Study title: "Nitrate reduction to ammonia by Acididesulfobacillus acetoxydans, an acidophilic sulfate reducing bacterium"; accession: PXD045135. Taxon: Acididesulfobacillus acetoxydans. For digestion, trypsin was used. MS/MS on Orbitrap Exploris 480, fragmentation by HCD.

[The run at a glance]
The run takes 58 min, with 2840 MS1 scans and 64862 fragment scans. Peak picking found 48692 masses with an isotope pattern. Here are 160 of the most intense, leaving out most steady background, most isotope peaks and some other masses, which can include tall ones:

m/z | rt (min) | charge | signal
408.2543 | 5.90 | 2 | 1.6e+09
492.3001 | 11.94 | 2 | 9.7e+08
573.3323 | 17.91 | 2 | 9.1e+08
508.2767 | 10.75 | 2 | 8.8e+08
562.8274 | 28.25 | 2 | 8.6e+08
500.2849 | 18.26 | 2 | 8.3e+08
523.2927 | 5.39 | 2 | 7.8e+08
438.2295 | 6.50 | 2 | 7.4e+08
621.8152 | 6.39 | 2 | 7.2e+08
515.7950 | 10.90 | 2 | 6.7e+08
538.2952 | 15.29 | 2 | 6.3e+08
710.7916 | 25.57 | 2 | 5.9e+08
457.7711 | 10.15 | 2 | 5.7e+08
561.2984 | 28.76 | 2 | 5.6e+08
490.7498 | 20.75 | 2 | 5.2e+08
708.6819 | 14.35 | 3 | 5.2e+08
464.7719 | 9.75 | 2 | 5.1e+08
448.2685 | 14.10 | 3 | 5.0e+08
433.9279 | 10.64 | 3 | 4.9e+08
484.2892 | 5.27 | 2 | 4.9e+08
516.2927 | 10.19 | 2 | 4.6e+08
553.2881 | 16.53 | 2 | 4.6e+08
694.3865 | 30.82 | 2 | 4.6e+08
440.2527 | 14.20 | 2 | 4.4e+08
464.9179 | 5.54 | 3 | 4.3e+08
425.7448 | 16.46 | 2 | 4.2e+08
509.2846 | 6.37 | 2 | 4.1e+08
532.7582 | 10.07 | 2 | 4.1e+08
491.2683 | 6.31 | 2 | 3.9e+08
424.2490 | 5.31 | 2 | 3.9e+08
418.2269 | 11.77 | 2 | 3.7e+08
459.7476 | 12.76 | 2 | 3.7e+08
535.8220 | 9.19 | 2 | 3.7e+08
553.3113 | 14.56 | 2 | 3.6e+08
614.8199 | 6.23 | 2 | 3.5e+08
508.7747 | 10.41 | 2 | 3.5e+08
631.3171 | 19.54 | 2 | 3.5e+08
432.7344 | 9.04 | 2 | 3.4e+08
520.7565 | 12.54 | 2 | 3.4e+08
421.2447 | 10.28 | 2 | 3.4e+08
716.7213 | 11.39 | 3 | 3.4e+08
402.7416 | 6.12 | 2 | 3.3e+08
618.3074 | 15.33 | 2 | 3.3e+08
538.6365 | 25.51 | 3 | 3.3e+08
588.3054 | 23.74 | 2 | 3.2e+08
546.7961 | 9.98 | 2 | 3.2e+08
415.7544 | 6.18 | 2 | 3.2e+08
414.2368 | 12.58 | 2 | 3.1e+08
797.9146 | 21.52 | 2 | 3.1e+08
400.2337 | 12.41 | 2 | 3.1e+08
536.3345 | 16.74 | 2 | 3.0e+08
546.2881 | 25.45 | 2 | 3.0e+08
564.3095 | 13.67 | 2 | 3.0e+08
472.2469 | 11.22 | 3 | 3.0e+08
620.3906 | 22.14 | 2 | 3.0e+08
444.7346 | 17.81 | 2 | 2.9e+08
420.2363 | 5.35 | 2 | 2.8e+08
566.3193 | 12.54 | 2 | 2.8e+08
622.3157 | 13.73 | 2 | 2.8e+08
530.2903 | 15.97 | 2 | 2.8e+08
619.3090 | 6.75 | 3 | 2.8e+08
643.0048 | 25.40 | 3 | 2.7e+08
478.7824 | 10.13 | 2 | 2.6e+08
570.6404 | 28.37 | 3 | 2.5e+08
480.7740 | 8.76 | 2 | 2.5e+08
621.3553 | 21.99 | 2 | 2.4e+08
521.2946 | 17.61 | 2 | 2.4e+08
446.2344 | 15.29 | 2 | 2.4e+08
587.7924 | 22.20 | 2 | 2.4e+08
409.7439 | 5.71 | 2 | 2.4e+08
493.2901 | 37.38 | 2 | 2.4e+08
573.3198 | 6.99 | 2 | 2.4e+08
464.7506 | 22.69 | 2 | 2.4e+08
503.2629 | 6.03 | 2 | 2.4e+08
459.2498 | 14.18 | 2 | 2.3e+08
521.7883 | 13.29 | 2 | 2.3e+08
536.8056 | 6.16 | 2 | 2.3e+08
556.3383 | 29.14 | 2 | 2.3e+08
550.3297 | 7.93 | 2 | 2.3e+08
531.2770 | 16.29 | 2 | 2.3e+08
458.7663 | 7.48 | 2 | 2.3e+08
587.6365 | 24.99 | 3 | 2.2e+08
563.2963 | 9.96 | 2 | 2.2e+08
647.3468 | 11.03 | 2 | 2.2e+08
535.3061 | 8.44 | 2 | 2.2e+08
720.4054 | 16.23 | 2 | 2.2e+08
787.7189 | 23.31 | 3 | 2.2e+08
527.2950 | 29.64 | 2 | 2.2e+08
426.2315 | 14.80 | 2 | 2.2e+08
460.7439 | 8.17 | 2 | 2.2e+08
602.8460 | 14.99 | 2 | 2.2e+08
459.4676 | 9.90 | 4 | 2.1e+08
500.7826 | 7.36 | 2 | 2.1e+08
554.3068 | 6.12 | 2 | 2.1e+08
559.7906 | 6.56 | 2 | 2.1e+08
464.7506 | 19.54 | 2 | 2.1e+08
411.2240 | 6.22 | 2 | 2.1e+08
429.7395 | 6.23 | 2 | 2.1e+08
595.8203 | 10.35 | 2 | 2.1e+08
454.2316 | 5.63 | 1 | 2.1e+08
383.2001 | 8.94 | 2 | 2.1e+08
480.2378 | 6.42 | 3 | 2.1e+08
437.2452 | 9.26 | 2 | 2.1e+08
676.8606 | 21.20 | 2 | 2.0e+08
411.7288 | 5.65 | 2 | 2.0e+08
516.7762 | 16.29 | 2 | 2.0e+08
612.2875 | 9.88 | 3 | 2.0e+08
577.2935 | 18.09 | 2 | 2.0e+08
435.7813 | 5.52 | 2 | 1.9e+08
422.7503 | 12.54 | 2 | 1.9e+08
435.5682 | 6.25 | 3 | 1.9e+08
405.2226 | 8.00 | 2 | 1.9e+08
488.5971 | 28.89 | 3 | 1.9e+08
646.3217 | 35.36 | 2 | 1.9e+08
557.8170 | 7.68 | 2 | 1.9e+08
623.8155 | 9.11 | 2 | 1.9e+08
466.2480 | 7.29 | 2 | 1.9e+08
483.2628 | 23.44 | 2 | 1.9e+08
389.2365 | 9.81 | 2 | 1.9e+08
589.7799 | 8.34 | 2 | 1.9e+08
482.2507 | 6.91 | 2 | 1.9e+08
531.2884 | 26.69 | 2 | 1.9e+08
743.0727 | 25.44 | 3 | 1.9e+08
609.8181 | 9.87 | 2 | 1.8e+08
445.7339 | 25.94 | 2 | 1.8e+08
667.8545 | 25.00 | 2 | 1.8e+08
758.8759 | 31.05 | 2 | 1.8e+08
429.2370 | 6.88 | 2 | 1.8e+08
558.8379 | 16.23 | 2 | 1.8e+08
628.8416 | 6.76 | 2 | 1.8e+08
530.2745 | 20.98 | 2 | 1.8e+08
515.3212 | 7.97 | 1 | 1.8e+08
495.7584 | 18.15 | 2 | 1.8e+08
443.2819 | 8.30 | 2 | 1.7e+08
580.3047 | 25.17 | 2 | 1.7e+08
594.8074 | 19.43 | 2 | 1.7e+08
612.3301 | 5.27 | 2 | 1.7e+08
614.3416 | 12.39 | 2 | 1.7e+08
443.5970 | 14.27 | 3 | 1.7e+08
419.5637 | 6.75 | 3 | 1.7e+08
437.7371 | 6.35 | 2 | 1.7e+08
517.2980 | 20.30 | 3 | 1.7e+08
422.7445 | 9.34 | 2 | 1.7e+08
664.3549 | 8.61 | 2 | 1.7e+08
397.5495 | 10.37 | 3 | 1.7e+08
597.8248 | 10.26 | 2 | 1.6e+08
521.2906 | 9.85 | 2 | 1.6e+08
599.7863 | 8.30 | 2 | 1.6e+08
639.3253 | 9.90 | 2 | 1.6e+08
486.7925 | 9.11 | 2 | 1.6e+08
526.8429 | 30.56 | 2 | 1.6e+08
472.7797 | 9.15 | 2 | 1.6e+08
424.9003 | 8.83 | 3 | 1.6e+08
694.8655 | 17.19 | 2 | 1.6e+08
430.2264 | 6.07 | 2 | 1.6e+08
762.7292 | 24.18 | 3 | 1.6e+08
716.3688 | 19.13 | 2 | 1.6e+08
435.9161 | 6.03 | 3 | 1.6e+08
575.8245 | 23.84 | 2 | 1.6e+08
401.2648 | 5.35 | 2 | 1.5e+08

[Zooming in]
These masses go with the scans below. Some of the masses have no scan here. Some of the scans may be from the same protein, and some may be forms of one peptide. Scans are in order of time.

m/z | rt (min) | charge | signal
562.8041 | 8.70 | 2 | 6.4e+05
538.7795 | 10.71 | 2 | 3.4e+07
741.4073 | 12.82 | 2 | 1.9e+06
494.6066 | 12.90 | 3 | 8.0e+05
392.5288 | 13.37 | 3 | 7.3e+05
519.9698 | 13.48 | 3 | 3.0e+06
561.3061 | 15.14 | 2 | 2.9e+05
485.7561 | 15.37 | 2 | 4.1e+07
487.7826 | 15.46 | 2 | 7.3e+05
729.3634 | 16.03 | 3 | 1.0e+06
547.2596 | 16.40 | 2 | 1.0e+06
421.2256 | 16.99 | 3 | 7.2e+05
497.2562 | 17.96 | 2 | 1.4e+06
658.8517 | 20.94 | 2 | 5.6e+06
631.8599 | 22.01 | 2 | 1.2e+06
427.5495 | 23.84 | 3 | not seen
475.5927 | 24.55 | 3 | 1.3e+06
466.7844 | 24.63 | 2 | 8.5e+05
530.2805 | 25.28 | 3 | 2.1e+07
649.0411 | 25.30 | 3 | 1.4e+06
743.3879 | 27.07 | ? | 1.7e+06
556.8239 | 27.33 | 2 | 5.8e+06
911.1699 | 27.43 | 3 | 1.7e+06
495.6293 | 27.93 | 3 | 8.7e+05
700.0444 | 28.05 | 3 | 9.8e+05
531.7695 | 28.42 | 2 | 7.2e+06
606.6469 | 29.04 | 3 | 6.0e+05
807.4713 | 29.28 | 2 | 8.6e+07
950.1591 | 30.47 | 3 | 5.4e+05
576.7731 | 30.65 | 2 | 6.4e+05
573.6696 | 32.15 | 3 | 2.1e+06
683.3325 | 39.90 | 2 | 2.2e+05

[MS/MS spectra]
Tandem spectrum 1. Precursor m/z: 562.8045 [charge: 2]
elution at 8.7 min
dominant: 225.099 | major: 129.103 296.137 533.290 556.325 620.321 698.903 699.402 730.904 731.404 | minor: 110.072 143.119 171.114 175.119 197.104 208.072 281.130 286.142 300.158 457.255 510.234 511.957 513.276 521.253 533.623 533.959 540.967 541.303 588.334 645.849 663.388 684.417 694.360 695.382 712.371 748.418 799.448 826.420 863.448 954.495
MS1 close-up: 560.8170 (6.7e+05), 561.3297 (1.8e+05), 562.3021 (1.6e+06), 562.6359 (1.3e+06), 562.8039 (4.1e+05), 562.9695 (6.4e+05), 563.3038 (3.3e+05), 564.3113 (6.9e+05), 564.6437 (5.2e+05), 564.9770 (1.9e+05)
Fragment annotation:
y6: 712.371
y8: 954.495
y9++: 513.276
b2: 171.114
b3: 300.158
y1-H2O: 129.103
y6-H2O: 694.360
a2: 143.119
imm(H): 110.072
Peptide: VAEIHEGIEK
Est. probability: 90%
Lower-ranked matches: nothing close
Protein: 1-deoxy-D-xylulose-5-phosphate synthase (DEACI_3089, A0A8S0WR23)
Likely interfering peptide: SHAVDLAKDKVAM(ox)QR (3+, m/z 562.30): y1 175.119, b2 225.099, b3 296.137, b5 510.234, y4 521.253, y5 620.321, y6 748.418, y7 863.448

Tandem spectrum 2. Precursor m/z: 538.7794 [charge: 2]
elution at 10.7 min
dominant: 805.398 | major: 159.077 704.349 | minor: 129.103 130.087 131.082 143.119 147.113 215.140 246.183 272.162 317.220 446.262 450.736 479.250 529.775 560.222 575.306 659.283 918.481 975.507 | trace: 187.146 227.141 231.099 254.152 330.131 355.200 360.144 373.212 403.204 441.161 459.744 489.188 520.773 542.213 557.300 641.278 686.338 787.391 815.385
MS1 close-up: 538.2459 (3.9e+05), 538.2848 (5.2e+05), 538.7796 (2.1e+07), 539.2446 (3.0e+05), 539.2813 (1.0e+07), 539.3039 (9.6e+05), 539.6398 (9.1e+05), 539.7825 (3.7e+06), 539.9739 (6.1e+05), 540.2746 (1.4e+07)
Fragment annotation:
y1: 147.113
y2: 246.183
y3: 317.220
y4: 446.262
y5: 575.306
y6: 704.349
y7: 805.398
y7++: 403.204
y8: 918.481
y8++: 459.744
y9: 975.507
b2: 159.077
b3: 272.162
b4: 373.212
y1-H2O: 129.103
y1-NH3: 130.087
y5-H2O: 557.300
y6-H2O: 686.338
y7-H2O: 787.391
y8-H2O++: 450.736
y9-H2O++: 479.250
b3-H2O: 254.152
b4-H2O: 355.200
a2: 131.082
parent-H2O++: 529.775
LT-CO internal: 187.146
LT internal: 215.140
TE internal: 231.099
EEA internal: 330.131
TEE internal: 360.144
TEEE internal: 489.188
Peptide: TGLTEEEAVK
Est. probability: 99%
Lower-ranked matches: nothing close
Protein: Coenzyme A disulfide reductase (DEACI_2851, A0A8S0W420)

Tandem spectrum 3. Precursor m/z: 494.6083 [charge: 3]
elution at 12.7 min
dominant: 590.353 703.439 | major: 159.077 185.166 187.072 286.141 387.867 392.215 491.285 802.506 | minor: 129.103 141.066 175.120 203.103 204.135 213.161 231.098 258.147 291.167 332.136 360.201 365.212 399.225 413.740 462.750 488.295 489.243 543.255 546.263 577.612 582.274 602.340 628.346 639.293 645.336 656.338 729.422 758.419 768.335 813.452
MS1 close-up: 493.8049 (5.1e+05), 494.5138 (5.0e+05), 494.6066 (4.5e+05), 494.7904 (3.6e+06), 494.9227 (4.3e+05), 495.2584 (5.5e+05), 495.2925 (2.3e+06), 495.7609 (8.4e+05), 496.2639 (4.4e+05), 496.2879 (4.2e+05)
Fragment annotation:
y7: 729.422
y7++: 365.212
y8++: 413.740
b5: 543.255
b6: 656.338
y1-H2O: 129.103
y2-H2O: 258.147
a6: 628.346
Peptide: AREEGIPPATLAEK
Est. probability: 60%
Lower-ranked matches: anything else, 40%
Protein: Cysteine--tRNA ligase (cysS, A0A8S0WEF5), if the peptide is right
Likely interfering peptide: GEVIVVTSGK (2+, m/z 494.79): b2 187.072, y2 204.135, b3 286.141, y3 291.167, y4 392.215, b4 399.225, y5 491.285, y6 590.353, y7 703.439, y8 802.506

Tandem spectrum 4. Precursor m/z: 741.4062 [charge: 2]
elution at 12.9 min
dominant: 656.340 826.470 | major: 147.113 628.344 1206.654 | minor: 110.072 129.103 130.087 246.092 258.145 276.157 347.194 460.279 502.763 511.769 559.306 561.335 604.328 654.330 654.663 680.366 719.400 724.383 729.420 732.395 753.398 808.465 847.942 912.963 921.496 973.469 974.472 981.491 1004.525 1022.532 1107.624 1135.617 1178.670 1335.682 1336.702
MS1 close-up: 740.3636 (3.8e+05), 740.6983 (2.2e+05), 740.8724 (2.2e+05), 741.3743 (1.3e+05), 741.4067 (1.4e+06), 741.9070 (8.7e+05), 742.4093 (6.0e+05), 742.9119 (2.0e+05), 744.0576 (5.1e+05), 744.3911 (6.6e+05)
Fragment annotation:
y1: 147.113
y2: 276.157
y3: 347.194
y4: 460.279
y7: 729.420
y8: 826.470
b6: 656.340
b7: 753.398
b10: 1022.532
b10++: 511.769
b11: 1135.617
b12: 1206.654
y1-H2O: 129.103
y1-NH3: 130.087
y2-H2O: 258.145
y8-H2O: 808.465
b10-H2O: 1004.525
b10-H2O++: 502.763
b11-H2O++: 559.306
a6: 628.344
a11: 1107.624
parent-H2O++: 732.395
Peptide: AREEGIPPATLAEK
Est. probability: 99%
Lower-ranked matches: nothing close
Protein: Cysteine--tRNA ligase (cysS, A0A8S0WEF5)

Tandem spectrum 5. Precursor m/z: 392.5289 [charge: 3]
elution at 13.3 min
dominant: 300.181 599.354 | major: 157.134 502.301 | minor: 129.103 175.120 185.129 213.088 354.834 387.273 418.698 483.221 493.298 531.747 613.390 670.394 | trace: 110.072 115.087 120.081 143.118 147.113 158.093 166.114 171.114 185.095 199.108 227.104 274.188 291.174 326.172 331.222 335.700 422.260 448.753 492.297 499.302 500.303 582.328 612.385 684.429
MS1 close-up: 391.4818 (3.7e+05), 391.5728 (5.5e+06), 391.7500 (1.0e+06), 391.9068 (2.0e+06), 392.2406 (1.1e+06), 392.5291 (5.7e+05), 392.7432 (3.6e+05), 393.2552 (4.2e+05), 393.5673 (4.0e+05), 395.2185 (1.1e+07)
Fragment annotation:
y1: 175.120
y2: 331.222
y2++: 166.114
y7++: 418.698
y8++: 483.221
y9++: 531.747
y9+++: 354.834
y1-NH3: 158.093
Peptide: IPEMAGMDRR
Est. probability: 90%
Lower-ranked matches: nothing close
Protein: Elongator protein 3/MiaB/NifB (DEACI_0319, A0A8S0WDY6)
Likely interfering peptide: LAPDIVR (2+, m/z 392.24): b2 185.129, y2 274.188, y3 387.273, y4 502.301, y5 599.354, y6 670.394

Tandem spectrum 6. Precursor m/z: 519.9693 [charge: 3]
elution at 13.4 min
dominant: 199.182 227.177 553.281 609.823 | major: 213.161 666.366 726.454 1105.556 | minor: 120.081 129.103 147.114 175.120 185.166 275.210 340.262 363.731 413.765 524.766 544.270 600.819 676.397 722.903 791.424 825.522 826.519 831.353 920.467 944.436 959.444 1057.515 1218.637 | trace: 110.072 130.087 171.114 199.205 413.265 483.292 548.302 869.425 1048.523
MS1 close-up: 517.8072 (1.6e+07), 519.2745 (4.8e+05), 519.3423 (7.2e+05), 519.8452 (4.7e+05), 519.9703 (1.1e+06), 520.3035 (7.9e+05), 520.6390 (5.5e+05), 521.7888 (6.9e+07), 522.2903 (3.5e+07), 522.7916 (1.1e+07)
Fragment annotation:
y1: 147.114
y2: 275.210
y5: 548.302
y6: 676.397
y7: 791.424
y8: 920.467
y10: 1048.523
y10++: 524.766
y11: 1105.556
y11++: 553.281
y12: 1218.637
y12++: 609.823
y13++: 666.366
y14++: 722.903
b2: 227.177
b3: 340.262
y1-H2O: 129.103
y1-NH3: 130.087
y11-H2O++: 544.270
y12-H2O++: 600.819
a2: 199.182
IG internal: 171.114
Peptide: LLIIGGAEDKTGDKK
Est. probability: 99%
Lower-ranked matches: nothing close
Protein: Cyanophycinase (DEACI_0519, A0A8S0Y1S4)

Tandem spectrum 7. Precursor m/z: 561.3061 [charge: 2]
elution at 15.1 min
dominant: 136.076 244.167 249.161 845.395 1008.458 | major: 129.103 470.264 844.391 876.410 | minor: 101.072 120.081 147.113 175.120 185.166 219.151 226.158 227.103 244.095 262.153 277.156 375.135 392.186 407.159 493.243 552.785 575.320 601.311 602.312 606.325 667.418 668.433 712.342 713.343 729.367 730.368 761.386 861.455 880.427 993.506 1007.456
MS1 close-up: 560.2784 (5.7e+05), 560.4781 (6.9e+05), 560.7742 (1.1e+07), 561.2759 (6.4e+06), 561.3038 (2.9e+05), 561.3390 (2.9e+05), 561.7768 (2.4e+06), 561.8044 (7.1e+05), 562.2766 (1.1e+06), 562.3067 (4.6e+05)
Fragment annotation:
y1: 175.120
y2: 262.153
y7: 880.427
y8: 993.506
b6-H2O: 729.367
parent-NH3++: 552.785
imm(Q): 101.072
imm(F): 120.081
Peptide: KLFDDQISR
Est. probability: 90%
Lower-ranked matches: nothing close
Protein: DUF4391 domain-containing protein (DEACI_1509, A0A8S0XB74)

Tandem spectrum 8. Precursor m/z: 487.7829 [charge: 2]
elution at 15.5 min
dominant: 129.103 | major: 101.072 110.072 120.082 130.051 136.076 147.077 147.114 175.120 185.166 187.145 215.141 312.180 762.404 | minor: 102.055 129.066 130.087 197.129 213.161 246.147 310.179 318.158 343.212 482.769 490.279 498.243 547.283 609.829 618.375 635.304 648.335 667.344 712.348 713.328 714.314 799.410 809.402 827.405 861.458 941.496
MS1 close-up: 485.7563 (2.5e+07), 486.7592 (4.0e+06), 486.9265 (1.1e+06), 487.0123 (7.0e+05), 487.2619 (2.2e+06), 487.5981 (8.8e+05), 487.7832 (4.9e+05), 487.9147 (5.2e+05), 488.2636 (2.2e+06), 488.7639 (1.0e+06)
Fragment annotation:
y1: 147.114
y7: 762.404
y8: 861.458
b2: 213.161
y1-H2O: 129.103
y1-NH3: 130.087
a2: 185.166
Peptide: LVSVDNLSK
Est. probability: 55%
Lower-ranked matches: anything else, 45%
Protein: 4-hydroxybenzoate polyprenyltransferase (DEACI_2409, A0A8S0WYZ2), if the peptide is right

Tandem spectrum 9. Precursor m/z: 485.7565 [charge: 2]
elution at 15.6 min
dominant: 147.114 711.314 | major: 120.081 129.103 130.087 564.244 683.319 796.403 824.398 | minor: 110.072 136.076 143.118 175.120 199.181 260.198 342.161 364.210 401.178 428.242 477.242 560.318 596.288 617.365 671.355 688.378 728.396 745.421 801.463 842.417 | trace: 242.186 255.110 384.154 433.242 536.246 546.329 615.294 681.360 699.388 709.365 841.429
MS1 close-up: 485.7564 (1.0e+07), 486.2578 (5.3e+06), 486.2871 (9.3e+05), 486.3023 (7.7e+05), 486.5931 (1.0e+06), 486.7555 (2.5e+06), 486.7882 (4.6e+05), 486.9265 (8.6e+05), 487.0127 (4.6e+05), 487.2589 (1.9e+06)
Fragment annotation:
y1: 147.114
y2: 260.198
y6++: 428.242
b3: 401.178
b4: 564.244
b5: 711.314
b6: 824.398
y1-H2O: 129.103
y1-NH3: 130.087
y2-H2O: 242.186
y5-H2O: 681.360
b2-NH3: 255.110
b3-NH3: 384.154
a4: 536.246
a5: 683.319
a6: 796.403
parent-NH3++: 477.242
REYF internal: 596.288
imm(F): 120.081
imm(Y): 136.076
Peptide: DREYFLK
Est. probability: 99%
Lower-ranked matches: nothing close
Protein: Coenzyme A disulfide reductase (DEACI_2851, A0A8S0W420)

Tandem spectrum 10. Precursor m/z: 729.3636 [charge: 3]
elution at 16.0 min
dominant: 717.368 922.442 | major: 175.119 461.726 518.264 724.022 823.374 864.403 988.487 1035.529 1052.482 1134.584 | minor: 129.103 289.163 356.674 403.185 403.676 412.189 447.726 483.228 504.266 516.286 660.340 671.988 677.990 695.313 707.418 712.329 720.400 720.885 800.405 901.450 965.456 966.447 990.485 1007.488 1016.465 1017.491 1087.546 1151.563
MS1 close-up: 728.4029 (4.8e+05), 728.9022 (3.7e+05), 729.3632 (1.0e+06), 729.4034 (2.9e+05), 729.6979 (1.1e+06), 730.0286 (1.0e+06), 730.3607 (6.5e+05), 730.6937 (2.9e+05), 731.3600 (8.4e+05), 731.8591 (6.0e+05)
Fragment annotation:
y1: 175.119
y2: 289.163
y4: 516.286
y6: 660.340
y7: 717.368
y8: 864.403
y9: 965.456
y9++: 483.228
y10: 1052.482
y11: 1151.563
b8: 695.313
b9: 823.374
b9++: 412.189
b10: 922.442
b10++: 461.726
b11: 1035.529
b11++: 518.264
b12: 1134.584
y8-CH4SO: 800.405
y9-CH4SO: 901.450
y10-CH4SO: 988.487
y11-CH4SO: 1087.546
b9-H2O++: 403.185
b9-NH3++: 403.676
Peptide: TGAGHGVDQVLVSTM(ox)GGSQVNR
Est. probability: 99%
Lower-ranked matches: nothing close
Protein: Non-specific lipid-transfer protein (DEACI_1605, A0A8S0WFD8)

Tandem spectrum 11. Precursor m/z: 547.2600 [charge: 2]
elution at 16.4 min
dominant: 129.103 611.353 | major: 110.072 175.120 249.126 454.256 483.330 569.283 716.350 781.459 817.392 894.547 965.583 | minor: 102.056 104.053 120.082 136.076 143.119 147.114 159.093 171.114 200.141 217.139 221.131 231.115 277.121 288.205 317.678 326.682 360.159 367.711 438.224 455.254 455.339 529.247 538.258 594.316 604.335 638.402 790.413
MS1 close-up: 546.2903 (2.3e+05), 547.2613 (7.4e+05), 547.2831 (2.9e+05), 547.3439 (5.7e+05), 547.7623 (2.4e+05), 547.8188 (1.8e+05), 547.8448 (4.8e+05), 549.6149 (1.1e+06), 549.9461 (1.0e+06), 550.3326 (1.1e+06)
Fragment annotation:
y1: 175.120
y4: 454.256
y5: 569.283
y6: 716.350
y7: 817.392
b2: 277.121
b3-H2O: 360.159
a1: 102.056
a2: 249.126
parent-H2O++: 538.258
imm(H): 110.072
imm(F): 120.082
Peptide: EFTFDAAHR
Est. probability: 99%
Lower-ranked matches: nothing close
Protein: 6-carboxy-5,6,7,8-tetrahydropterin synthase (DEACI_2626, A0A8S0XC47)
Likely interfering peptide: KALGIPPEIR (2+, m/z 547.34): b2 200.141, y2 288.205, b5 483.330, y5 611.353, y7 781.459, y8 894.547, y9 965.583

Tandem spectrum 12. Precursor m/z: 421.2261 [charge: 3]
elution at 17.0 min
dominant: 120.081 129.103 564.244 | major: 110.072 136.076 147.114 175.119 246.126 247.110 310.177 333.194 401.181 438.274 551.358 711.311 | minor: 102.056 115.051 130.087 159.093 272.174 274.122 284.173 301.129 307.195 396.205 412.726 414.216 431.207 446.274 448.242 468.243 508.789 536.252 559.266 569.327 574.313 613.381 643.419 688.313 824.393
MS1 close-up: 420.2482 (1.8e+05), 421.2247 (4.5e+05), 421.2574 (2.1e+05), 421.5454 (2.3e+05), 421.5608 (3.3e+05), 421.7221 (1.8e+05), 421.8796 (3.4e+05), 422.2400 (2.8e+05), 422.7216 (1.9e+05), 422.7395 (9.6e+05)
Compared with scan 9, the neutral mass is about 291.16 Da heavier. Recurring here: scan 9's b3, b4, b5, b6 and y1. Shifted by that mass: scan 9's y2 to 551.358 (y4 here).
Fragment annotation:
y1: 147.114
y2: 310.177
y3: 438.274
y4: 551.358
b3: 401.181
b4: 564.244
b5: 711.311
b6: 824.393
y1-H2O: 129.103
y1-NH3: 130.087
b7-NH3++: 468.243
a4: 536.252
imm(E): 102.056
imm(F): 120.081
imm(Y): 136.076
Peptide: DREYFLKYK
Est. probability: 99%
Lower-ranked matches: nothing close
Protein: Coenzyme A disulfide reductase (DEACI_2851, A0A8S0W420)

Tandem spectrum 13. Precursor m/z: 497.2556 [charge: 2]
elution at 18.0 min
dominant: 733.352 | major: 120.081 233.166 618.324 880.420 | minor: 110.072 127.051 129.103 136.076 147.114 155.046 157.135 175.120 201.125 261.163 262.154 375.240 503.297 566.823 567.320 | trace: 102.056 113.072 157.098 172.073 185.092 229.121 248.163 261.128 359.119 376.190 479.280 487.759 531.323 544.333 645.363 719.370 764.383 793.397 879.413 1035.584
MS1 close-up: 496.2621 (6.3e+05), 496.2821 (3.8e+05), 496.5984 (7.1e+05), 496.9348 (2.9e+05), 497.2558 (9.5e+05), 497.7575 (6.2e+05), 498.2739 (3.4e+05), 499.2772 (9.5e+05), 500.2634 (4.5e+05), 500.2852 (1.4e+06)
Compared with scan 7, the neutral mass is about 128.10 Da lighter. Shared peaks include that scan's y1, y2 and y7.
Fragment annotation:
y1: 175.120
y2: 262.154
y3: 375.240
y4: 503.297
y5: 618.324
y6: 733.352
y7: 880.420
b2: 261.163
b3: 376.190
a2: 233.166
IS internal: 201.125
DDQ internal: 359.119
imm(F): 120.081
Peptide: LFDDQISR
Est. probability: 99%
Lower-ranked matches: nothing close
Protein: DUF4391 domain-containing protein (DEACI_1509, A0A8S0XB74)

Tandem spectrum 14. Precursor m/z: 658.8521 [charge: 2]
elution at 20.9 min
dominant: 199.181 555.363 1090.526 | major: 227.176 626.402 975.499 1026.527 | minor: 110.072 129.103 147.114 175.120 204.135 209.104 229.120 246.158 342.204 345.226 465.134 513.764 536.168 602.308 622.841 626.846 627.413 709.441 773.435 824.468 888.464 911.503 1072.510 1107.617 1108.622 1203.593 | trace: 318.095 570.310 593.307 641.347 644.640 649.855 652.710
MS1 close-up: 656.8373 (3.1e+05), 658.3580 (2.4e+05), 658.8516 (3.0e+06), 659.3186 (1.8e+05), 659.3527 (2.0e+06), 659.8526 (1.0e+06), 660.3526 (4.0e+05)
Fragment annotation:
y1: 175.120
y2: 246.158
y3: 345.226
y5: 555.363
y6: 626.402
y7: 773.435
y8: 888.464
y9: 975.499
y10: 1090.526
y11++: 602.308
b2: 227.176
b3: 342.204
y7-CH4SO: 709.441
y8-CH4SO: 824.468
y9-CH4SO: 911.503
y10-CH4SO: 1026.527
y10-H2O: 1072.510
y11-CH4SO++: 570.310
y11-H2O++: 593.307
a2: 199.181
LD internal: 229.120
DSD internal: 318.095
DSDM(ox) internal: 465.134
Peptide: LLDSDM(ox)APLVAR
Est. probability: 99%
Lower-ranked matches: nothing close
Protein: Coenzyme A disulfide reductase (DEACI_2851, A0A8S0W420)

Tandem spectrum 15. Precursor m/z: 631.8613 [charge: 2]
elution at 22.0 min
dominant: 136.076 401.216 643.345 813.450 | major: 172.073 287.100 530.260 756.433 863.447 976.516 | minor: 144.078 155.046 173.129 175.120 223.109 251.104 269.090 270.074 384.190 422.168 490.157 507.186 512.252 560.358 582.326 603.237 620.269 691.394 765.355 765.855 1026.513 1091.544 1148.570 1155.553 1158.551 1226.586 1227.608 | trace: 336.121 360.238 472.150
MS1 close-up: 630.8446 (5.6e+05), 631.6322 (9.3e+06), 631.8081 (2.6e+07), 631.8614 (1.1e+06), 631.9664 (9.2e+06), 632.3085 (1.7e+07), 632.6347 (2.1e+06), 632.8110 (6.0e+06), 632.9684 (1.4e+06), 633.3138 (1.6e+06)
Fragment annotation:
y1: 175.120
y10++: 582.326
b6-NH3: 643.345
Peptide: VPNVIHMPLSR
Est. probability: 60%
Lower-ranked matches: anything else, 40%
Protein: Coenzyme A disulfide reductase (DEACI_2851, A0A8S0W420), if the peptide is right
Likely interfering peptide: NGDYGLLEPER (2+, m/z 631.81): b2 172.073, b3 287.100, y3 401.216, b5 507.186, y4 530.260, b6 620.269, y7 813.450, y8 976.516, y9 1091.544

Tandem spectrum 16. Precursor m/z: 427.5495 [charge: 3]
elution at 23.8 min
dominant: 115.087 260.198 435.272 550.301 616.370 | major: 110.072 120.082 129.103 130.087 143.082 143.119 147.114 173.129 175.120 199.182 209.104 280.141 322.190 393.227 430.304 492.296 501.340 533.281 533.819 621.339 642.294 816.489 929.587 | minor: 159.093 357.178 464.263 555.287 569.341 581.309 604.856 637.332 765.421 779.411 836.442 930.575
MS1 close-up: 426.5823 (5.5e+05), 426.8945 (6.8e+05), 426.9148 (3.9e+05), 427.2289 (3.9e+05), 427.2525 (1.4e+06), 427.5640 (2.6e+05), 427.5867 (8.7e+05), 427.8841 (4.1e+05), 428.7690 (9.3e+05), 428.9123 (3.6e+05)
Fragment annotation:
y1: 175.120
y3: 435.272
y4: 550.301
y5: 621.339
y4-NH3: 533.281
b5-H2O: 642.294
imm(F): 120.082
imm(W): 159.093
Peptide: KDWETADFIR
Est. probability: 90%
Lower-ranked matches: nothing close
Protein: Cysteine--tRNA ligase (cysS, A0A8S0WEF5)
Likely interfering peptide: AAAHLSLDAGILK (3+, m/z 427.25): b2 143.082, y1 147.114, y2 260.198, y4 430.304, b5 464.263, y5 501.340, y6 616.370

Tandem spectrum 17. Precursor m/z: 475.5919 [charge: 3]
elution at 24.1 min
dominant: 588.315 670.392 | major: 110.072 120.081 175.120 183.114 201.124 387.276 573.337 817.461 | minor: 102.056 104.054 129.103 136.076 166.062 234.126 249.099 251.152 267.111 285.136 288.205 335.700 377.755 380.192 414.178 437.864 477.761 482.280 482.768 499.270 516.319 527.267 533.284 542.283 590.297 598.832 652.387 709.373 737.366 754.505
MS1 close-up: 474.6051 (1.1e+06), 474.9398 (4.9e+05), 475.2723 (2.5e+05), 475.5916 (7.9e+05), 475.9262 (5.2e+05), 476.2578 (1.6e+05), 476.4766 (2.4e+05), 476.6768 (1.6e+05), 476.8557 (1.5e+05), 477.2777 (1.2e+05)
Fragment annotation:
y1: 175.120
y2: 288.205
y3: 387.276
y4: 516.319
y5: 573.337
y6: 670.392
y6++: 335.700
y7: 817.461
y8++: 477.761
y9++: 542.283
y10++: 598.832
y6-H2O: 652.387
y9-H2O++: 533.284
b5-H2O: 590.297
b6-H2O: 737.366
a1: 102.056
a2: 201.124
EH-H2O internal: 249.099
EH internal: 267.111
HF internal: 285.136
LEH internal: 380.192
EHF internal: 414.178
LEHF internal: 527.267
imm(H): 110.072
imm(F): 120.081
Peptide: EVLEHFPGEVLR
Est. probability: 99%
Lower-ranked matches: nothing close
Protein: Cysteine--tRNA ligase (cysS, A0A8S0WEF5)

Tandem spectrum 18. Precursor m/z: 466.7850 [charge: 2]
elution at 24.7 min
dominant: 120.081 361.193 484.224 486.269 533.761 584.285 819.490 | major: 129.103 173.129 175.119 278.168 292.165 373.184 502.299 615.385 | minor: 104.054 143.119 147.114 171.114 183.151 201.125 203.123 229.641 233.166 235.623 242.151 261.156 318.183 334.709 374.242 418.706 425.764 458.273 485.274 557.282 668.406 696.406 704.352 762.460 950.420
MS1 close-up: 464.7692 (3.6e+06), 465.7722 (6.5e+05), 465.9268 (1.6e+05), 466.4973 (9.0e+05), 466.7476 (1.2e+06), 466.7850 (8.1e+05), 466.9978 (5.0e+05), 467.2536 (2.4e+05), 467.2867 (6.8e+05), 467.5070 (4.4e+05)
Fragment annotation:
y1: 147.114
y2: 261.156
y3: 374.242
y4: 502.299
y5: 615.385
y6: 762.460
b2: 171.114
b3: 318.183
y1-H2O: 129.103
y4-NH3: 485.274
a2: 143.119
parent-NH3++: 458.273
imm(F): 120.081
Peptide: LGFIQINK
Est. probability: 99%
Lower-ranked matches: nothing close
Protein: HEAT repeat protein (DEACI_1546, A0A8S0VX56)

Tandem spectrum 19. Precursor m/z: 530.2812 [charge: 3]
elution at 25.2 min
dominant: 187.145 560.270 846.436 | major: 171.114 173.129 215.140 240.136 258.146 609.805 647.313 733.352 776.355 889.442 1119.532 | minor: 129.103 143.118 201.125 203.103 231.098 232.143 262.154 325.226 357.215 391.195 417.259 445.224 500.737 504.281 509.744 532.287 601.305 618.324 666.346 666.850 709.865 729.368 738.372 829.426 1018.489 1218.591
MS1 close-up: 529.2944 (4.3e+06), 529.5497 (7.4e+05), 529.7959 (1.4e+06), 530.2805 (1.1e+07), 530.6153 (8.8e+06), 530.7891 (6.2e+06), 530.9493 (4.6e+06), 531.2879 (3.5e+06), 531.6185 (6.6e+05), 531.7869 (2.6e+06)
Fragment annotation:
y2: 232.143
y4: 417.259
y5: 532.287
y6: 647.313
y7: 776.355
y8: 889.442
y8++: 445.224
y9: 1018.489
y9++: 509.744
y10: 1119.532
y10++: 560.270
y11: 1218.591
y11++: 609.805
y12++: 666.346
y13++: 709.865
y14++: 738.372
b2: 171.114
b3: 258.146
y9-H2O++: 500.737
y14-H2O++: 729.368
b3-H2O: 240.136
a2: 143.118
SL-CO internal: 173.129
SL internal: 201.125
TE-CO internal: 203.103
TE internal: 231.098
GSLV internal: 357.215
y12++ M+1: 666.850
Peptide: LGSLVTELEDDGKGR
Est. probability: 99%
Lower-ranked matches: nothing close
Protein: Coenzyme A disulfide reductase (DEACI_2851, A0A8S0W420)
Likely interfering peptide: TLLDNLESR (2+, m/z 530.79): b2 215.140, y2 262.154, y3 391.195, y4 504.281, y5 618.324, y6 733.352, y7 846.436

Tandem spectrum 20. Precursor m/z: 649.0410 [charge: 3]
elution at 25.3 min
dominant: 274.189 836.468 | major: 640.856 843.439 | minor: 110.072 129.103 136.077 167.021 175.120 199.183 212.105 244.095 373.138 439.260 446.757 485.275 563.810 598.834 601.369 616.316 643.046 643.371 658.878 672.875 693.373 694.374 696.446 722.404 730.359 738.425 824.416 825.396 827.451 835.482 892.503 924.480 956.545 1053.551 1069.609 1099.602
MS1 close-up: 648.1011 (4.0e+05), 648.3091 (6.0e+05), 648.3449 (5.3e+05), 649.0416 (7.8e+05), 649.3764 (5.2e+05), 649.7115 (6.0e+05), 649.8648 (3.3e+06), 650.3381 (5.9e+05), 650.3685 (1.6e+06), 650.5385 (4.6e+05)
Fragment annotation:
y1: 175.120
y2: 274.189
y5: 601.369
y6: 738.425
y7: 835.482
y8: 892.503
y8++: 446.757
b6: 696.446
b13++: 672.875
b14++: 722.404
b16++: 836.468
y4-NH3: 485.275
b8-H2O++: 439.260
b16-H2O++: 827.451
parent-H2O+++: 643.046
parent-NH3+++: 643.371
imm(H): 110.072
Peptide: ALRELIQAGTGPHVLDVR
Est. probability: 90%
Lower-ranked matches: nothing close
Protein: Coenzyme A disulfide reductase (DEACI_2851, A0A8S0W420)
Likely interfering peptide: QTLIINMPGSPK (2+, m/z 649.86): y6 616.316, y7 730.359, y8 843.439, y10 1069.609

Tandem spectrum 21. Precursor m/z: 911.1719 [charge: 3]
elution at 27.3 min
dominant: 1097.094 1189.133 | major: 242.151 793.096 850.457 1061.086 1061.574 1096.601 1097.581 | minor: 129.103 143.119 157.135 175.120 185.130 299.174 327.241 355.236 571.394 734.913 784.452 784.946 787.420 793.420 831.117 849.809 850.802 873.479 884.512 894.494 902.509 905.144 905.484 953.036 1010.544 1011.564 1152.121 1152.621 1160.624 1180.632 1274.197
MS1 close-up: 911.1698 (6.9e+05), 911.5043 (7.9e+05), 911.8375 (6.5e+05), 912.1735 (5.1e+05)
Fragment annotation:
y1: 175.120
y5: 571.394
y8: 884.512
y13++: 734.913
y14++: 784.452
y16++: 902.509
y17++: 953.036
y18++: 1010.544
y19++: 1061.086
y20++: 1096.601
y21++: 1160.624
y22++: 1189.133
y24++: 1274.197
y25+++: 873.479
b2: 185.130
b3: 242.151
b4: 355.236
y21-NH3++: 1152.121
y22-NH3++: 1180.632
a2: 157.135
a4: 327.241
parent-NH3+++: 905.484
IGQ internal: 299.174
y14++ M+1: 784.946
y20++ M+1: 1097.094
y21-NH3++ M+1: 1152.621
Peptide: IAGIGQATDTHVVAEREVPTDLLAVR
Est. probability: 99%
Lower-ranked matches: nothing close
Protein: Non-specific lipid-transfer protein (DEACI_1605, A0A8S0WFD8)

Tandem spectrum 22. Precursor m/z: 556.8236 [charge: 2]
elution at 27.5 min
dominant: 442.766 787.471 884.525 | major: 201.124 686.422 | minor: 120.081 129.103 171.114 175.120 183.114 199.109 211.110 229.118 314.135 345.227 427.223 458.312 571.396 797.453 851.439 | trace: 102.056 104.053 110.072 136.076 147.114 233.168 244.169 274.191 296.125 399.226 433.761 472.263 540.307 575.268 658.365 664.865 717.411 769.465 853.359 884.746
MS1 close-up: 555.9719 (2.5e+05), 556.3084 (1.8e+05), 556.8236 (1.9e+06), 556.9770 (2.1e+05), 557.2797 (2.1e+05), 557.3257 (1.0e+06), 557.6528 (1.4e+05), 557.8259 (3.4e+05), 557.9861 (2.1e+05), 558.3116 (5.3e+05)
Relative to scan 21, this peptide measures about 1618.86 Da lighter. Shared peaks include scan 21's y1, y5 and y8.
Fragment annotation:
y1: 175.120
y2: 274.191
y3: 345.227
y4: 458.312
y5: 571.396
y6: 686.422
y7: 787.471
y8: 884.525
y8++: 442.766
b2: 229.118
b4: 427.223
y7-H2O: 769.465
y8-H2O++: 433.761
b2-H2O: 211.110
a1: 102.056
a2: 201.124
a4: 399.226
AV internal: 171.114
PT internal: 199.109
PTD-H2O internal: 296.125
PTD internal: 314.135
PTDLL internal: 540.307
Peptide: EVPTDLLAVR
Est. probability: 99%
Lower-ranked matches: nothing close
Protein: Non-specific lipid-transfer protein (DEACI_1605, A0A8S0WFD8)

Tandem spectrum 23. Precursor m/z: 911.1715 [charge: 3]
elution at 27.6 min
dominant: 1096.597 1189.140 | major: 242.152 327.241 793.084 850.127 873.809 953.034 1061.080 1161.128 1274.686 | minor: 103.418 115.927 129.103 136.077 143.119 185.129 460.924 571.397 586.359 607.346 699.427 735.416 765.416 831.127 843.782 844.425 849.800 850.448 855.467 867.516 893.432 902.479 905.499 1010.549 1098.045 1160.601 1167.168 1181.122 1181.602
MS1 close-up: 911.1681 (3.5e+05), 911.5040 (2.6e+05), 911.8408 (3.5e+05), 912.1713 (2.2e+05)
Same precursor as scan 21 and at about the same time. Recurring here: scan 21's b2, b3, y5, y17++, y18++, y19++, y20++ and y22++.
Fragment annotation:
y5: 571.397
y17++: 953.034
y18++: 1010.549
y19++: 1061.080
y20++: 1096.597
y22++: 1189.140
y24+++: 849.800
b2: 185.129
b3: 242.152
parent-NH3+++: 905.499
y24+++ M+1: 850.127
Peptide: IAGIGQATDTHVVAEREVPTDLLAVR
Est. probability: 90%
Lower-ranked matches: nothing close
Protein: Non-specific lipid-transfer protein (DEACI_1605, A0A8S0WFD8)

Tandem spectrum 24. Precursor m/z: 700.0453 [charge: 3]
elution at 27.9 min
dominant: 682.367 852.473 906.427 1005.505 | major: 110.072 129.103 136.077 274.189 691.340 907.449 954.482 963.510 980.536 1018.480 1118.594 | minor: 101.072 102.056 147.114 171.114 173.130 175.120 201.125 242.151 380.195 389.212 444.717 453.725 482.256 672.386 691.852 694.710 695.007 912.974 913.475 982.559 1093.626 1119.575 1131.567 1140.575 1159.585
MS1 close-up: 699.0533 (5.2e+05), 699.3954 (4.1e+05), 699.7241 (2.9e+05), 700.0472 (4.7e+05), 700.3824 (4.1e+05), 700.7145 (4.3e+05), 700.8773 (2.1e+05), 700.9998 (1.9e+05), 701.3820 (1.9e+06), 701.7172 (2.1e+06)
Fragment annotation:
y1: 175.120
y2: 274.189
y3: 389.212
y6: 682.367
y8: 852.473
y9: 980.536
y10: 1093.626
b8: 906.427
b8++: 453.725
b9: 1005.505
b10: 1118.594
b17++: 912.974
y9-NH3: 963.510
y9-NH3++: 482.256
y17-NH3++: 913.475
b7-H2O++: 380.195
b8-H2O++: 444.717
GL internal: 171.114
LQ internal: 242.151
imm(Q): 101.072
imm(E): 102.056
imm(H): 110.072
imm(Y): 136.077
Peptide: RVGAEYTEVLQGLGVHDVR
Est. probability: 90%
Lower-ranked matches: nothing close
Protein: Cyanophycinase (DEACI_0519, A0A8S0Y1S4)

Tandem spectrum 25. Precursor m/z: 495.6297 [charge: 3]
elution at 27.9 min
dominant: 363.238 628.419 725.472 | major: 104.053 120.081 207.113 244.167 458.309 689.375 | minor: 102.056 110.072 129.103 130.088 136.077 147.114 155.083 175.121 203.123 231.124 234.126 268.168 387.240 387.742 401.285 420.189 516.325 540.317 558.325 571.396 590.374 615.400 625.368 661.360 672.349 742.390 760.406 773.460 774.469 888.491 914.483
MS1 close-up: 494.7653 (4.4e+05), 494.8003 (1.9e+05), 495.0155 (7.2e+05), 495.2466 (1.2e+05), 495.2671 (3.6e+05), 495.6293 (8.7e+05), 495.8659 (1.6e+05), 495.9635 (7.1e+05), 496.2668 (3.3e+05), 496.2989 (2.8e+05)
Fragment annotation:
y1: 175.121
y3: 401.285
y4: 458.309
y5: 571.396
y6: 628.419
y7: 725.472
y7++: 363.238
b5: 558.325
b6: 689.375
b7: 760.406
b9: 914.483
b5-H2O: 540.317
b6-NH3: 672.349
b7-H2O: 742.390
PG internal: 155.083
PGL internal: 268.168
imm(M): 104.053
Peptide: KNTLTMAPGLGLLR
Est. probability: 99%
Lower-ranked matches: nothing close
Protein: Cyanophycinase (DEACI_0519, A0A8S0Y1S4)

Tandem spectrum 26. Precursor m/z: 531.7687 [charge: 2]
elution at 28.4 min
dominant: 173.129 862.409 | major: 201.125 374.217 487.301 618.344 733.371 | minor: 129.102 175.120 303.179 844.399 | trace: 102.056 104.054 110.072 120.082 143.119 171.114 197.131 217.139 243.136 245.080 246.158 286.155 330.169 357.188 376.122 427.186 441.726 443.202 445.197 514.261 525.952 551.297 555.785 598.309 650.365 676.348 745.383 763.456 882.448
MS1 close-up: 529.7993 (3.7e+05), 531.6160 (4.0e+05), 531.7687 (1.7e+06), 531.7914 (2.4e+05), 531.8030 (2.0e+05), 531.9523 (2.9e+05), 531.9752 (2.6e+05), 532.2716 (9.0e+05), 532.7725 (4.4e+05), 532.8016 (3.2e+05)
Fragment annotation:
y1: 175.120
y2: 246.158
y3: 303.179
y4: 374.217
y5: 487.301
y6: 618.344
y7: 733.371
y8: 862.409
b2: 201.125
b3: 330.169
b4: 445.197
y3-NH3: 286.155
y4-NH3: 357.188
y8-H2O: 844.399
b4-H2O: 427.186
a2: 173.129
LE internal: 243.136
ED internal: 245.080
EDM internal: 376.122
imm(E): 102.056
imm(M): 104.054
Peptide: SLEDMLAGAR
Est. probability: 99%
Lower-ranked matches: nothing close
Protein: Cysteine--tRNA ligase (cysS, A0A8S0WEF5)

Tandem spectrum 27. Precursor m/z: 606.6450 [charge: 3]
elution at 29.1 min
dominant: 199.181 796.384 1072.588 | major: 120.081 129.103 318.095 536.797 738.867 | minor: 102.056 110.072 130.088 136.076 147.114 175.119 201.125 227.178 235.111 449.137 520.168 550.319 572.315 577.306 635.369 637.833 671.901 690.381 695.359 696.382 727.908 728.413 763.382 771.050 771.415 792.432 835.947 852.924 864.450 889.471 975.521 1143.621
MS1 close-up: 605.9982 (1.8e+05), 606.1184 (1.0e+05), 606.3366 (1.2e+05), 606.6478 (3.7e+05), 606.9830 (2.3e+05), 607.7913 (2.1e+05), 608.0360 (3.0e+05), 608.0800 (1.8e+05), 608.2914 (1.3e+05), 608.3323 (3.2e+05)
Fragment annotation:
y1: 147.114
y6: 763.382
y8: 975.521
y9: 1072.588
y9++: 536.797
y10: 1143.621
y10++: 572.315
y11++: 637.833
y12++: 695.359
y13++: 738.867
y14++: 796.384
y15++: 852.924
b2: 227.178
y1-H2O: 129.103
y1-NH3: 130.088
a2: 199.181
DSD internal: 318.095
DSDM internal: 449.137
imm(E): 102.056
Peptide: LLDSDMAPLVAREMEK
Est. probability: 99%
Lower-ranked matches: nothing close
Protein: Coenzyme A disulfide reductase (DEACI_2851, A0A8S0W420)

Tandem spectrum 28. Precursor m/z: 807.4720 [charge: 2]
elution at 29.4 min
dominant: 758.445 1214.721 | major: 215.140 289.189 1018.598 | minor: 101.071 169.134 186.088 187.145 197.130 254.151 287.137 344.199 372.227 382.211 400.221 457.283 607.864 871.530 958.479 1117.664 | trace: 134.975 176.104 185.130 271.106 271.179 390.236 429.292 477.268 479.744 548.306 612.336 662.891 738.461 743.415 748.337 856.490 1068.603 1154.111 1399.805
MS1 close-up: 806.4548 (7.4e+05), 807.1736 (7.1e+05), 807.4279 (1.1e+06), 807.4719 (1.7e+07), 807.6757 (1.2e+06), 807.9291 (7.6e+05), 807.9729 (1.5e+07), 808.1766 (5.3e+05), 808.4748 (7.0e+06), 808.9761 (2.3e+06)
Fragment annotation:
y3: 289.189
y4: 390.236
y5: 477.268
y6: 548.306
y8: 758.445
y9: 871.530
y10: 1018.598
y11: 1117.664
y12: 1214.721
y12++: 607.864
y14: 1399.805
b2: 215.140
b4: 400.221
b7: 743.415
b8: 856.490
y3-H2O: 271.179
y4-H2O: 372.227
y13-H2O++: 662.891
b2-H2O: 197.130
b3-H2O: 254.151
b4-H2O: 382.211
a2: 187.145
LA internal: 185.130
GQ internal: 186.088
TGQ internal: 287.137
PVF internal: 344.199
PVFI internal: 457.283
imm(Q): 101.071
Peptide: LTGQPVFIPLASTAAK
Est. probability: 99%
Lower-ranked matches: nothing close
Protein: Coenzyme A disulfide reductase (DEACI_2851, A0A8S0W420)

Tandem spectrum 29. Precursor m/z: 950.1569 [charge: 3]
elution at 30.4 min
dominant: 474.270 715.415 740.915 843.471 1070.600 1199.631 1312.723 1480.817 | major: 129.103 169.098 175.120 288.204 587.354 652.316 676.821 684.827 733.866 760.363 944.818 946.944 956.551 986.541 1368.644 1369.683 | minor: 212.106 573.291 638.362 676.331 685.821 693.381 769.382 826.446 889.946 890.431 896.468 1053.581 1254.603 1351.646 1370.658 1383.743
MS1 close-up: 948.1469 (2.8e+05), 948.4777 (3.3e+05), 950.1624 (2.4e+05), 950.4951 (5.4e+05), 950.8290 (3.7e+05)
Fragment annotation:
y1: 175.120
y2: 288.204
y4: 474.270
y5: 587.354
y6: 715.415
y7: 843.471
y8: 956.551
y9: 1070.600
y10: 1199.631
y11: 1312.723
y12: 1383.743
y13: 1480.817
y13++: 740.915
b6: 638.362
b11: 1254.603
b12: 1368.644
b12++: 684.827
b16++: 889.946
b17++: 946.944
y7-NH3: 826.446
y9-NH3: 1053.581
b14-NH3++: 760.363
PA internal: 169.098
NP internal: 212.106
Peptide: PKNLANEEETQNPALENLQQLGELR
Est. probability: 98%
Lower-ranked matches: nothing close
Protein: Translocation-enhancing protein TepA (DEACI_0384, A0A8S0W9D6)

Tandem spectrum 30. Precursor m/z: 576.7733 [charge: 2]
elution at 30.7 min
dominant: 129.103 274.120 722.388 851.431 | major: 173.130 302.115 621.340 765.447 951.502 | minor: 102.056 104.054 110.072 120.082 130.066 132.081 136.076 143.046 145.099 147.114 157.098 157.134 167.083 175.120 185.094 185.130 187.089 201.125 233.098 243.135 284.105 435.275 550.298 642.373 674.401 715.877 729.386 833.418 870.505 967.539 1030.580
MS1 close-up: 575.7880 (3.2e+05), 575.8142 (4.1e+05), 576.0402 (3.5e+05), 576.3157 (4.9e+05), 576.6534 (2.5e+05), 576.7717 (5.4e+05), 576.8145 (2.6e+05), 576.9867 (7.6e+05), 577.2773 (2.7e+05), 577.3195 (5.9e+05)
Relative to scan 16, the neutral mass is about 128.09 Da lighter. The peaks in common include that scan's y1, y3, y4 and y5.
Fragment annotation:
y1: 175.120
y3: 435.275
y4: 550.298
y5: 621.340
y6: 722.388
y7: 851.431
b2: 302.115
y7-H2O: 833.418
b2-H2O: 284.105
a2: 274.120
imm(E): 102.056
imm(F): 120.082
Peptide: DWETADFIR
Est. probability: 99%
Lower-ranked matches: nothing close
Protein: Cysteine--tRNA ligase (cysS, A0A8S0WEF5)

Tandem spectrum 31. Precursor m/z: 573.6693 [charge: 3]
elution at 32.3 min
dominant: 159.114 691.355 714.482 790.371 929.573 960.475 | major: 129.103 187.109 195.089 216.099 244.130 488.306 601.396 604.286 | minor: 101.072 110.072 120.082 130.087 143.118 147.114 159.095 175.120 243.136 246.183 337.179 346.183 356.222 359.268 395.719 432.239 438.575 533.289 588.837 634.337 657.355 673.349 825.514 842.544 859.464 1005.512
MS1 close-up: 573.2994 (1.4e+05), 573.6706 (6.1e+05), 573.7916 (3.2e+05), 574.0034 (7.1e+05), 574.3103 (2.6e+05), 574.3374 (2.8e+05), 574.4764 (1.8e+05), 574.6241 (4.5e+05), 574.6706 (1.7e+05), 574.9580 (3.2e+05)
Fragment annotation:
y1: 147.114
y2: 246.183
y3: 359.268
y4: 488.306
y5: 601.396
y6: 714.482
y7: 842.544
y8: 929.573
b2: 195.089
b6: 533.289
b7: 634.337
b8: 691.355
b8++: 346.183
b9++: 395.719
b11: 1005.512
y1-H2O: 129.103
y1-NH3: 130.087
y7-NH3: 825.514
b8-H2O: 673.349
b8-H2O++: 337.179
SQ internal: 216.099
IE internal: 243.136
IIE internal: 356.222
imm(Q): 101.072
imm(H): 110.072
Peptide: GHPLGATGVSQIIELVK
Est. probability: 99%
Lower-ranked matches: nothing close
Protein: Non-specific lipid-transfer protein (DEACI_1605, A0A8S0WFD8)
Likely interfering peptide: SVGLWGDAWR (2+, m/z 573.79): y1 175.120, b2 187.109, b3 244.130, y3 432.239, y5 604.286, y6 790.371, y8 960.475

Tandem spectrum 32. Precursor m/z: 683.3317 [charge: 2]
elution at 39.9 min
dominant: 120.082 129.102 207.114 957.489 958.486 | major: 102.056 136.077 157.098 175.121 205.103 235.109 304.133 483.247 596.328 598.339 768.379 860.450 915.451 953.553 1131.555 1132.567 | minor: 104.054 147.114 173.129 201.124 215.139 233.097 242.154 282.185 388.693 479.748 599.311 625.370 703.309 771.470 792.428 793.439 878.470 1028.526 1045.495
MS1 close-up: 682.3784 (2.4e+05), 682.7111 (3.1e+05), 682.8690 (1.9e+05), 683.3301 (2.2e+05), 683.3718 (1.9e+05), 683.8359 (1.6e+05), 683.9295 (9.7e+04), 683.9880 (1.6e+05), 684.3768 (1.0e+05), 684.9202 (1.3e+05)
Fragment annotation:
y1: 175.121
y4: 598.339
y7: 957.489
y9: 1131.555
b2: 235.109
b3-H2O: 304.133
a2: 207.114
imm(F): 120.082
imm(Y): 136.077
y7 M+1: 958.486
y9 M+1: 1132.567
Peptide: SFSSPFDFYLR
Est. probability: 90%
Lower-ranked matches: nothing close
Protein: Elongator protein 3/MiaB/NifB (DEACI_0319, A0A8S0WDY6)
Likely interfering peptide: TMSPEEFAEIFGDLGGHGR (3+, m/z 683.99): b2 233.097, y5 483.247, y6 596.328, y8 768.379, y9 915.451

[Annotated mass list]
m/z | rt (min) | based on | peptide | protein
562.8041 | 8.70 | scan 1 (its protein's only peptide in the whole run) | VAEIHEGIEK | 1-deoxy-D-xylulose-5-phosphate synthase (A0A8S0WR23) (rests on one peptide)
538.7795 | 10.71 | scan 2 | TGLTEEEAVK | Coenzyme A disulfide reductase (A0A8S0W420)
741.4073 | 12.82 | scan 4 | AREEGIPPATLAEK | cysS
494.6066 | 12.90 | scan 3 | AREEGIPPATLAEK (uncertain) | cysS, if the peptide is right
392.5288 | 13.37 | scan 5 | IPEMAGMDRR | Elongator protein 3/MiaB/NifB (A0A8S0WDY6)
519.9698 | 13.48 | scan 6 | LLIIGGAEDKTGDKK | Cyanophycinase (A0A8S0Y1S4)
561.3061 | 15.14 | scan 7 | KLFDDQISR | DUF4391 domain-containing protein (A0A8S0XB74)
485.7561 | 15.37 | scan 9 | DREYFLK | Coenzyme A disulfide reductase (A0A8S0W420)
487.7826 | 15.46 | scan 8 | LVSVDNLSK (uncertain) | 4-hydroxybenzoate polyprenyltransferase (A0A8S0WYZ2), if the peptide is right
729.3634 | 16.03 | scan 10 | TGAGHGVDQVLVSTM(ox)GGSQVNR | Non-specific lipid-transfer protein (A0A8S0WFD8)
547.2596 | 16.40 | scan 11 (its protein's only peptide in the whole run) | EFTFDAAHR | 6-carboxy-5,6,7,8-tetrahydropterin synthase (A0A8S0XC47) (rests on one peptide)
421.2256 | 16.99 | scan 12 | DREYFLKYK | Coenzyme A disulfide reductase (A0A8S0W420)
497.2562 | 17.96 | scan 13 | LFDDQISR | DUF4391 domain-containing protein (A0A8S0XB74)
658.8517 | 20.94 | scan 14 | LLDSDM(ox)APLVAR | Coenzyme A disulfide reductase (A0A8S0W420)
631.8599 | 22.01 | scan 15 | VPNVIHMPLSR (uncertain) | Coenzyme A disulfide reductase (A0A8S0W420), if the peptide is right
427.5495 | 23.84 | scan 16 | KDWETADFIR | cysS
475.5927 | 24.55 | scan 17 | EVLEHFPGEVLR | cysS
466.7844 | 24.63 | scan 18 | LGFIQINK | HEAT repeat protein (A0A8S0VX56)
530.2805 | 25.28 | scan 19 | LGSLVTELEDDGKGR | Coenzyme A disulfide reductase (A0A8S0W420)
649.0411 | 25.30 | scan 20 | ALRELIQAGTGPHVLDVR | Coenzyme A disulfide reductase (A0A8S0W420)
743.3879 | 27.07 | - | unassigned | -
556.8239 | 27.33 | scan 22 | EVPTDLLAVR | Non-specific lipid-transfer protein (A0A8S0WFD8)
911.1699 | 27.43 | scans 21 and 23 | IAGIGQATDTHVVAEREVPTDLLAVR | Non-specific lipid-transfer protein (A0A8S0WFD8)
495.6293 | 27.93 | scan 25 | KNTLTMAPGLGLLR | Cyanophycinase (A0A8S0Y1S4)
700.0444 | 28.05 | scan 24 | RVGAEYTEVLQGLGVHDVR | Cyanophycinase (A0A8S0Y1S4)
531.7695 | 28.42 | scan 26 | SLEDMLAGAR | cysS
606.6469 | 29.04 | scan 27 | LLDSDMAPLVAREMEK | Coenzyme A disulfide reductase (A0A8S0W420)
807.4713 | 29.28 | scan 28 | LTGQPVFIPLASTAAK | Coenzyme A disulfide reductase (A0A8S0W420)
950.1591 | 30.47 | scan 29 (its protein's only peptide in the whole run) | PKNLANEEETQNPALENLQQLGELR | Translocation-enhancing protein TepA (A0A8S0W9D6) (rests on one peptide)
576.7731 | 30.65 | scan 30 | DWETADFIR | cysS
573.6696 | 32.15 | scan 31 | GHPLGATGVSQIIELVK | Non-specific lipid-transfer protein (A0A8S0WFD8)
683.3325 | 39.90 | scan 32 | SFSSPFDFYLR | Elongator protein 3/MiaB/NifB (A0A8S0WDY6)

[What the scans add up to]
- Scans 2, 9, 12, 14, 19, 20, 27 and 28: 8 peptides of Coenzyme A disulfide reductase (DEACI_2851, A0A8S0W420). These scans cover residues 68-76, 195-210, 217-231, 299-314, 349-358 and 467-484 of its 559 residues. Scan 15 may belong here too.
- Scans 4, 16, 17, 26 and 30: 5 peptides of Cysteine--tRNA ligase (cysS, A0A8S0WEF5). These scans cover residues 54-67, 134-143, 255-266 and 470-479 of its 503 residues. Scan 3 may belong here too.
- Scans 5 and 32: 2 peptides of Elongator protein 3/MiaB/NifB (DEACI_0319, A0A8S0WDY6). These scans cover residues 456-466 and 577-586 of its 645 residues.
- Scans 6, 24 and 25: 3 peptides of Cyanophycinase (DEACI_0519, A0A8S0Y1S4). These scans cover residues 9-23, 49-67 and 150-163 of its 266 residues.
- Scans 7 and 13: 2 peptides of DUF4391 domain-containing protein (DEACI_1509, A0A8S0XB74). These scans cover residues 31-39 of its 205 residues.
- Scans 10, 21, 22, 23 and 31: 4 peptides of Non-specific lipid-transfer protein (DEACI_1605, A0A8S0WFD8). These scans cover residues 46-67, 251-276 and 348-364 of its 403 residues.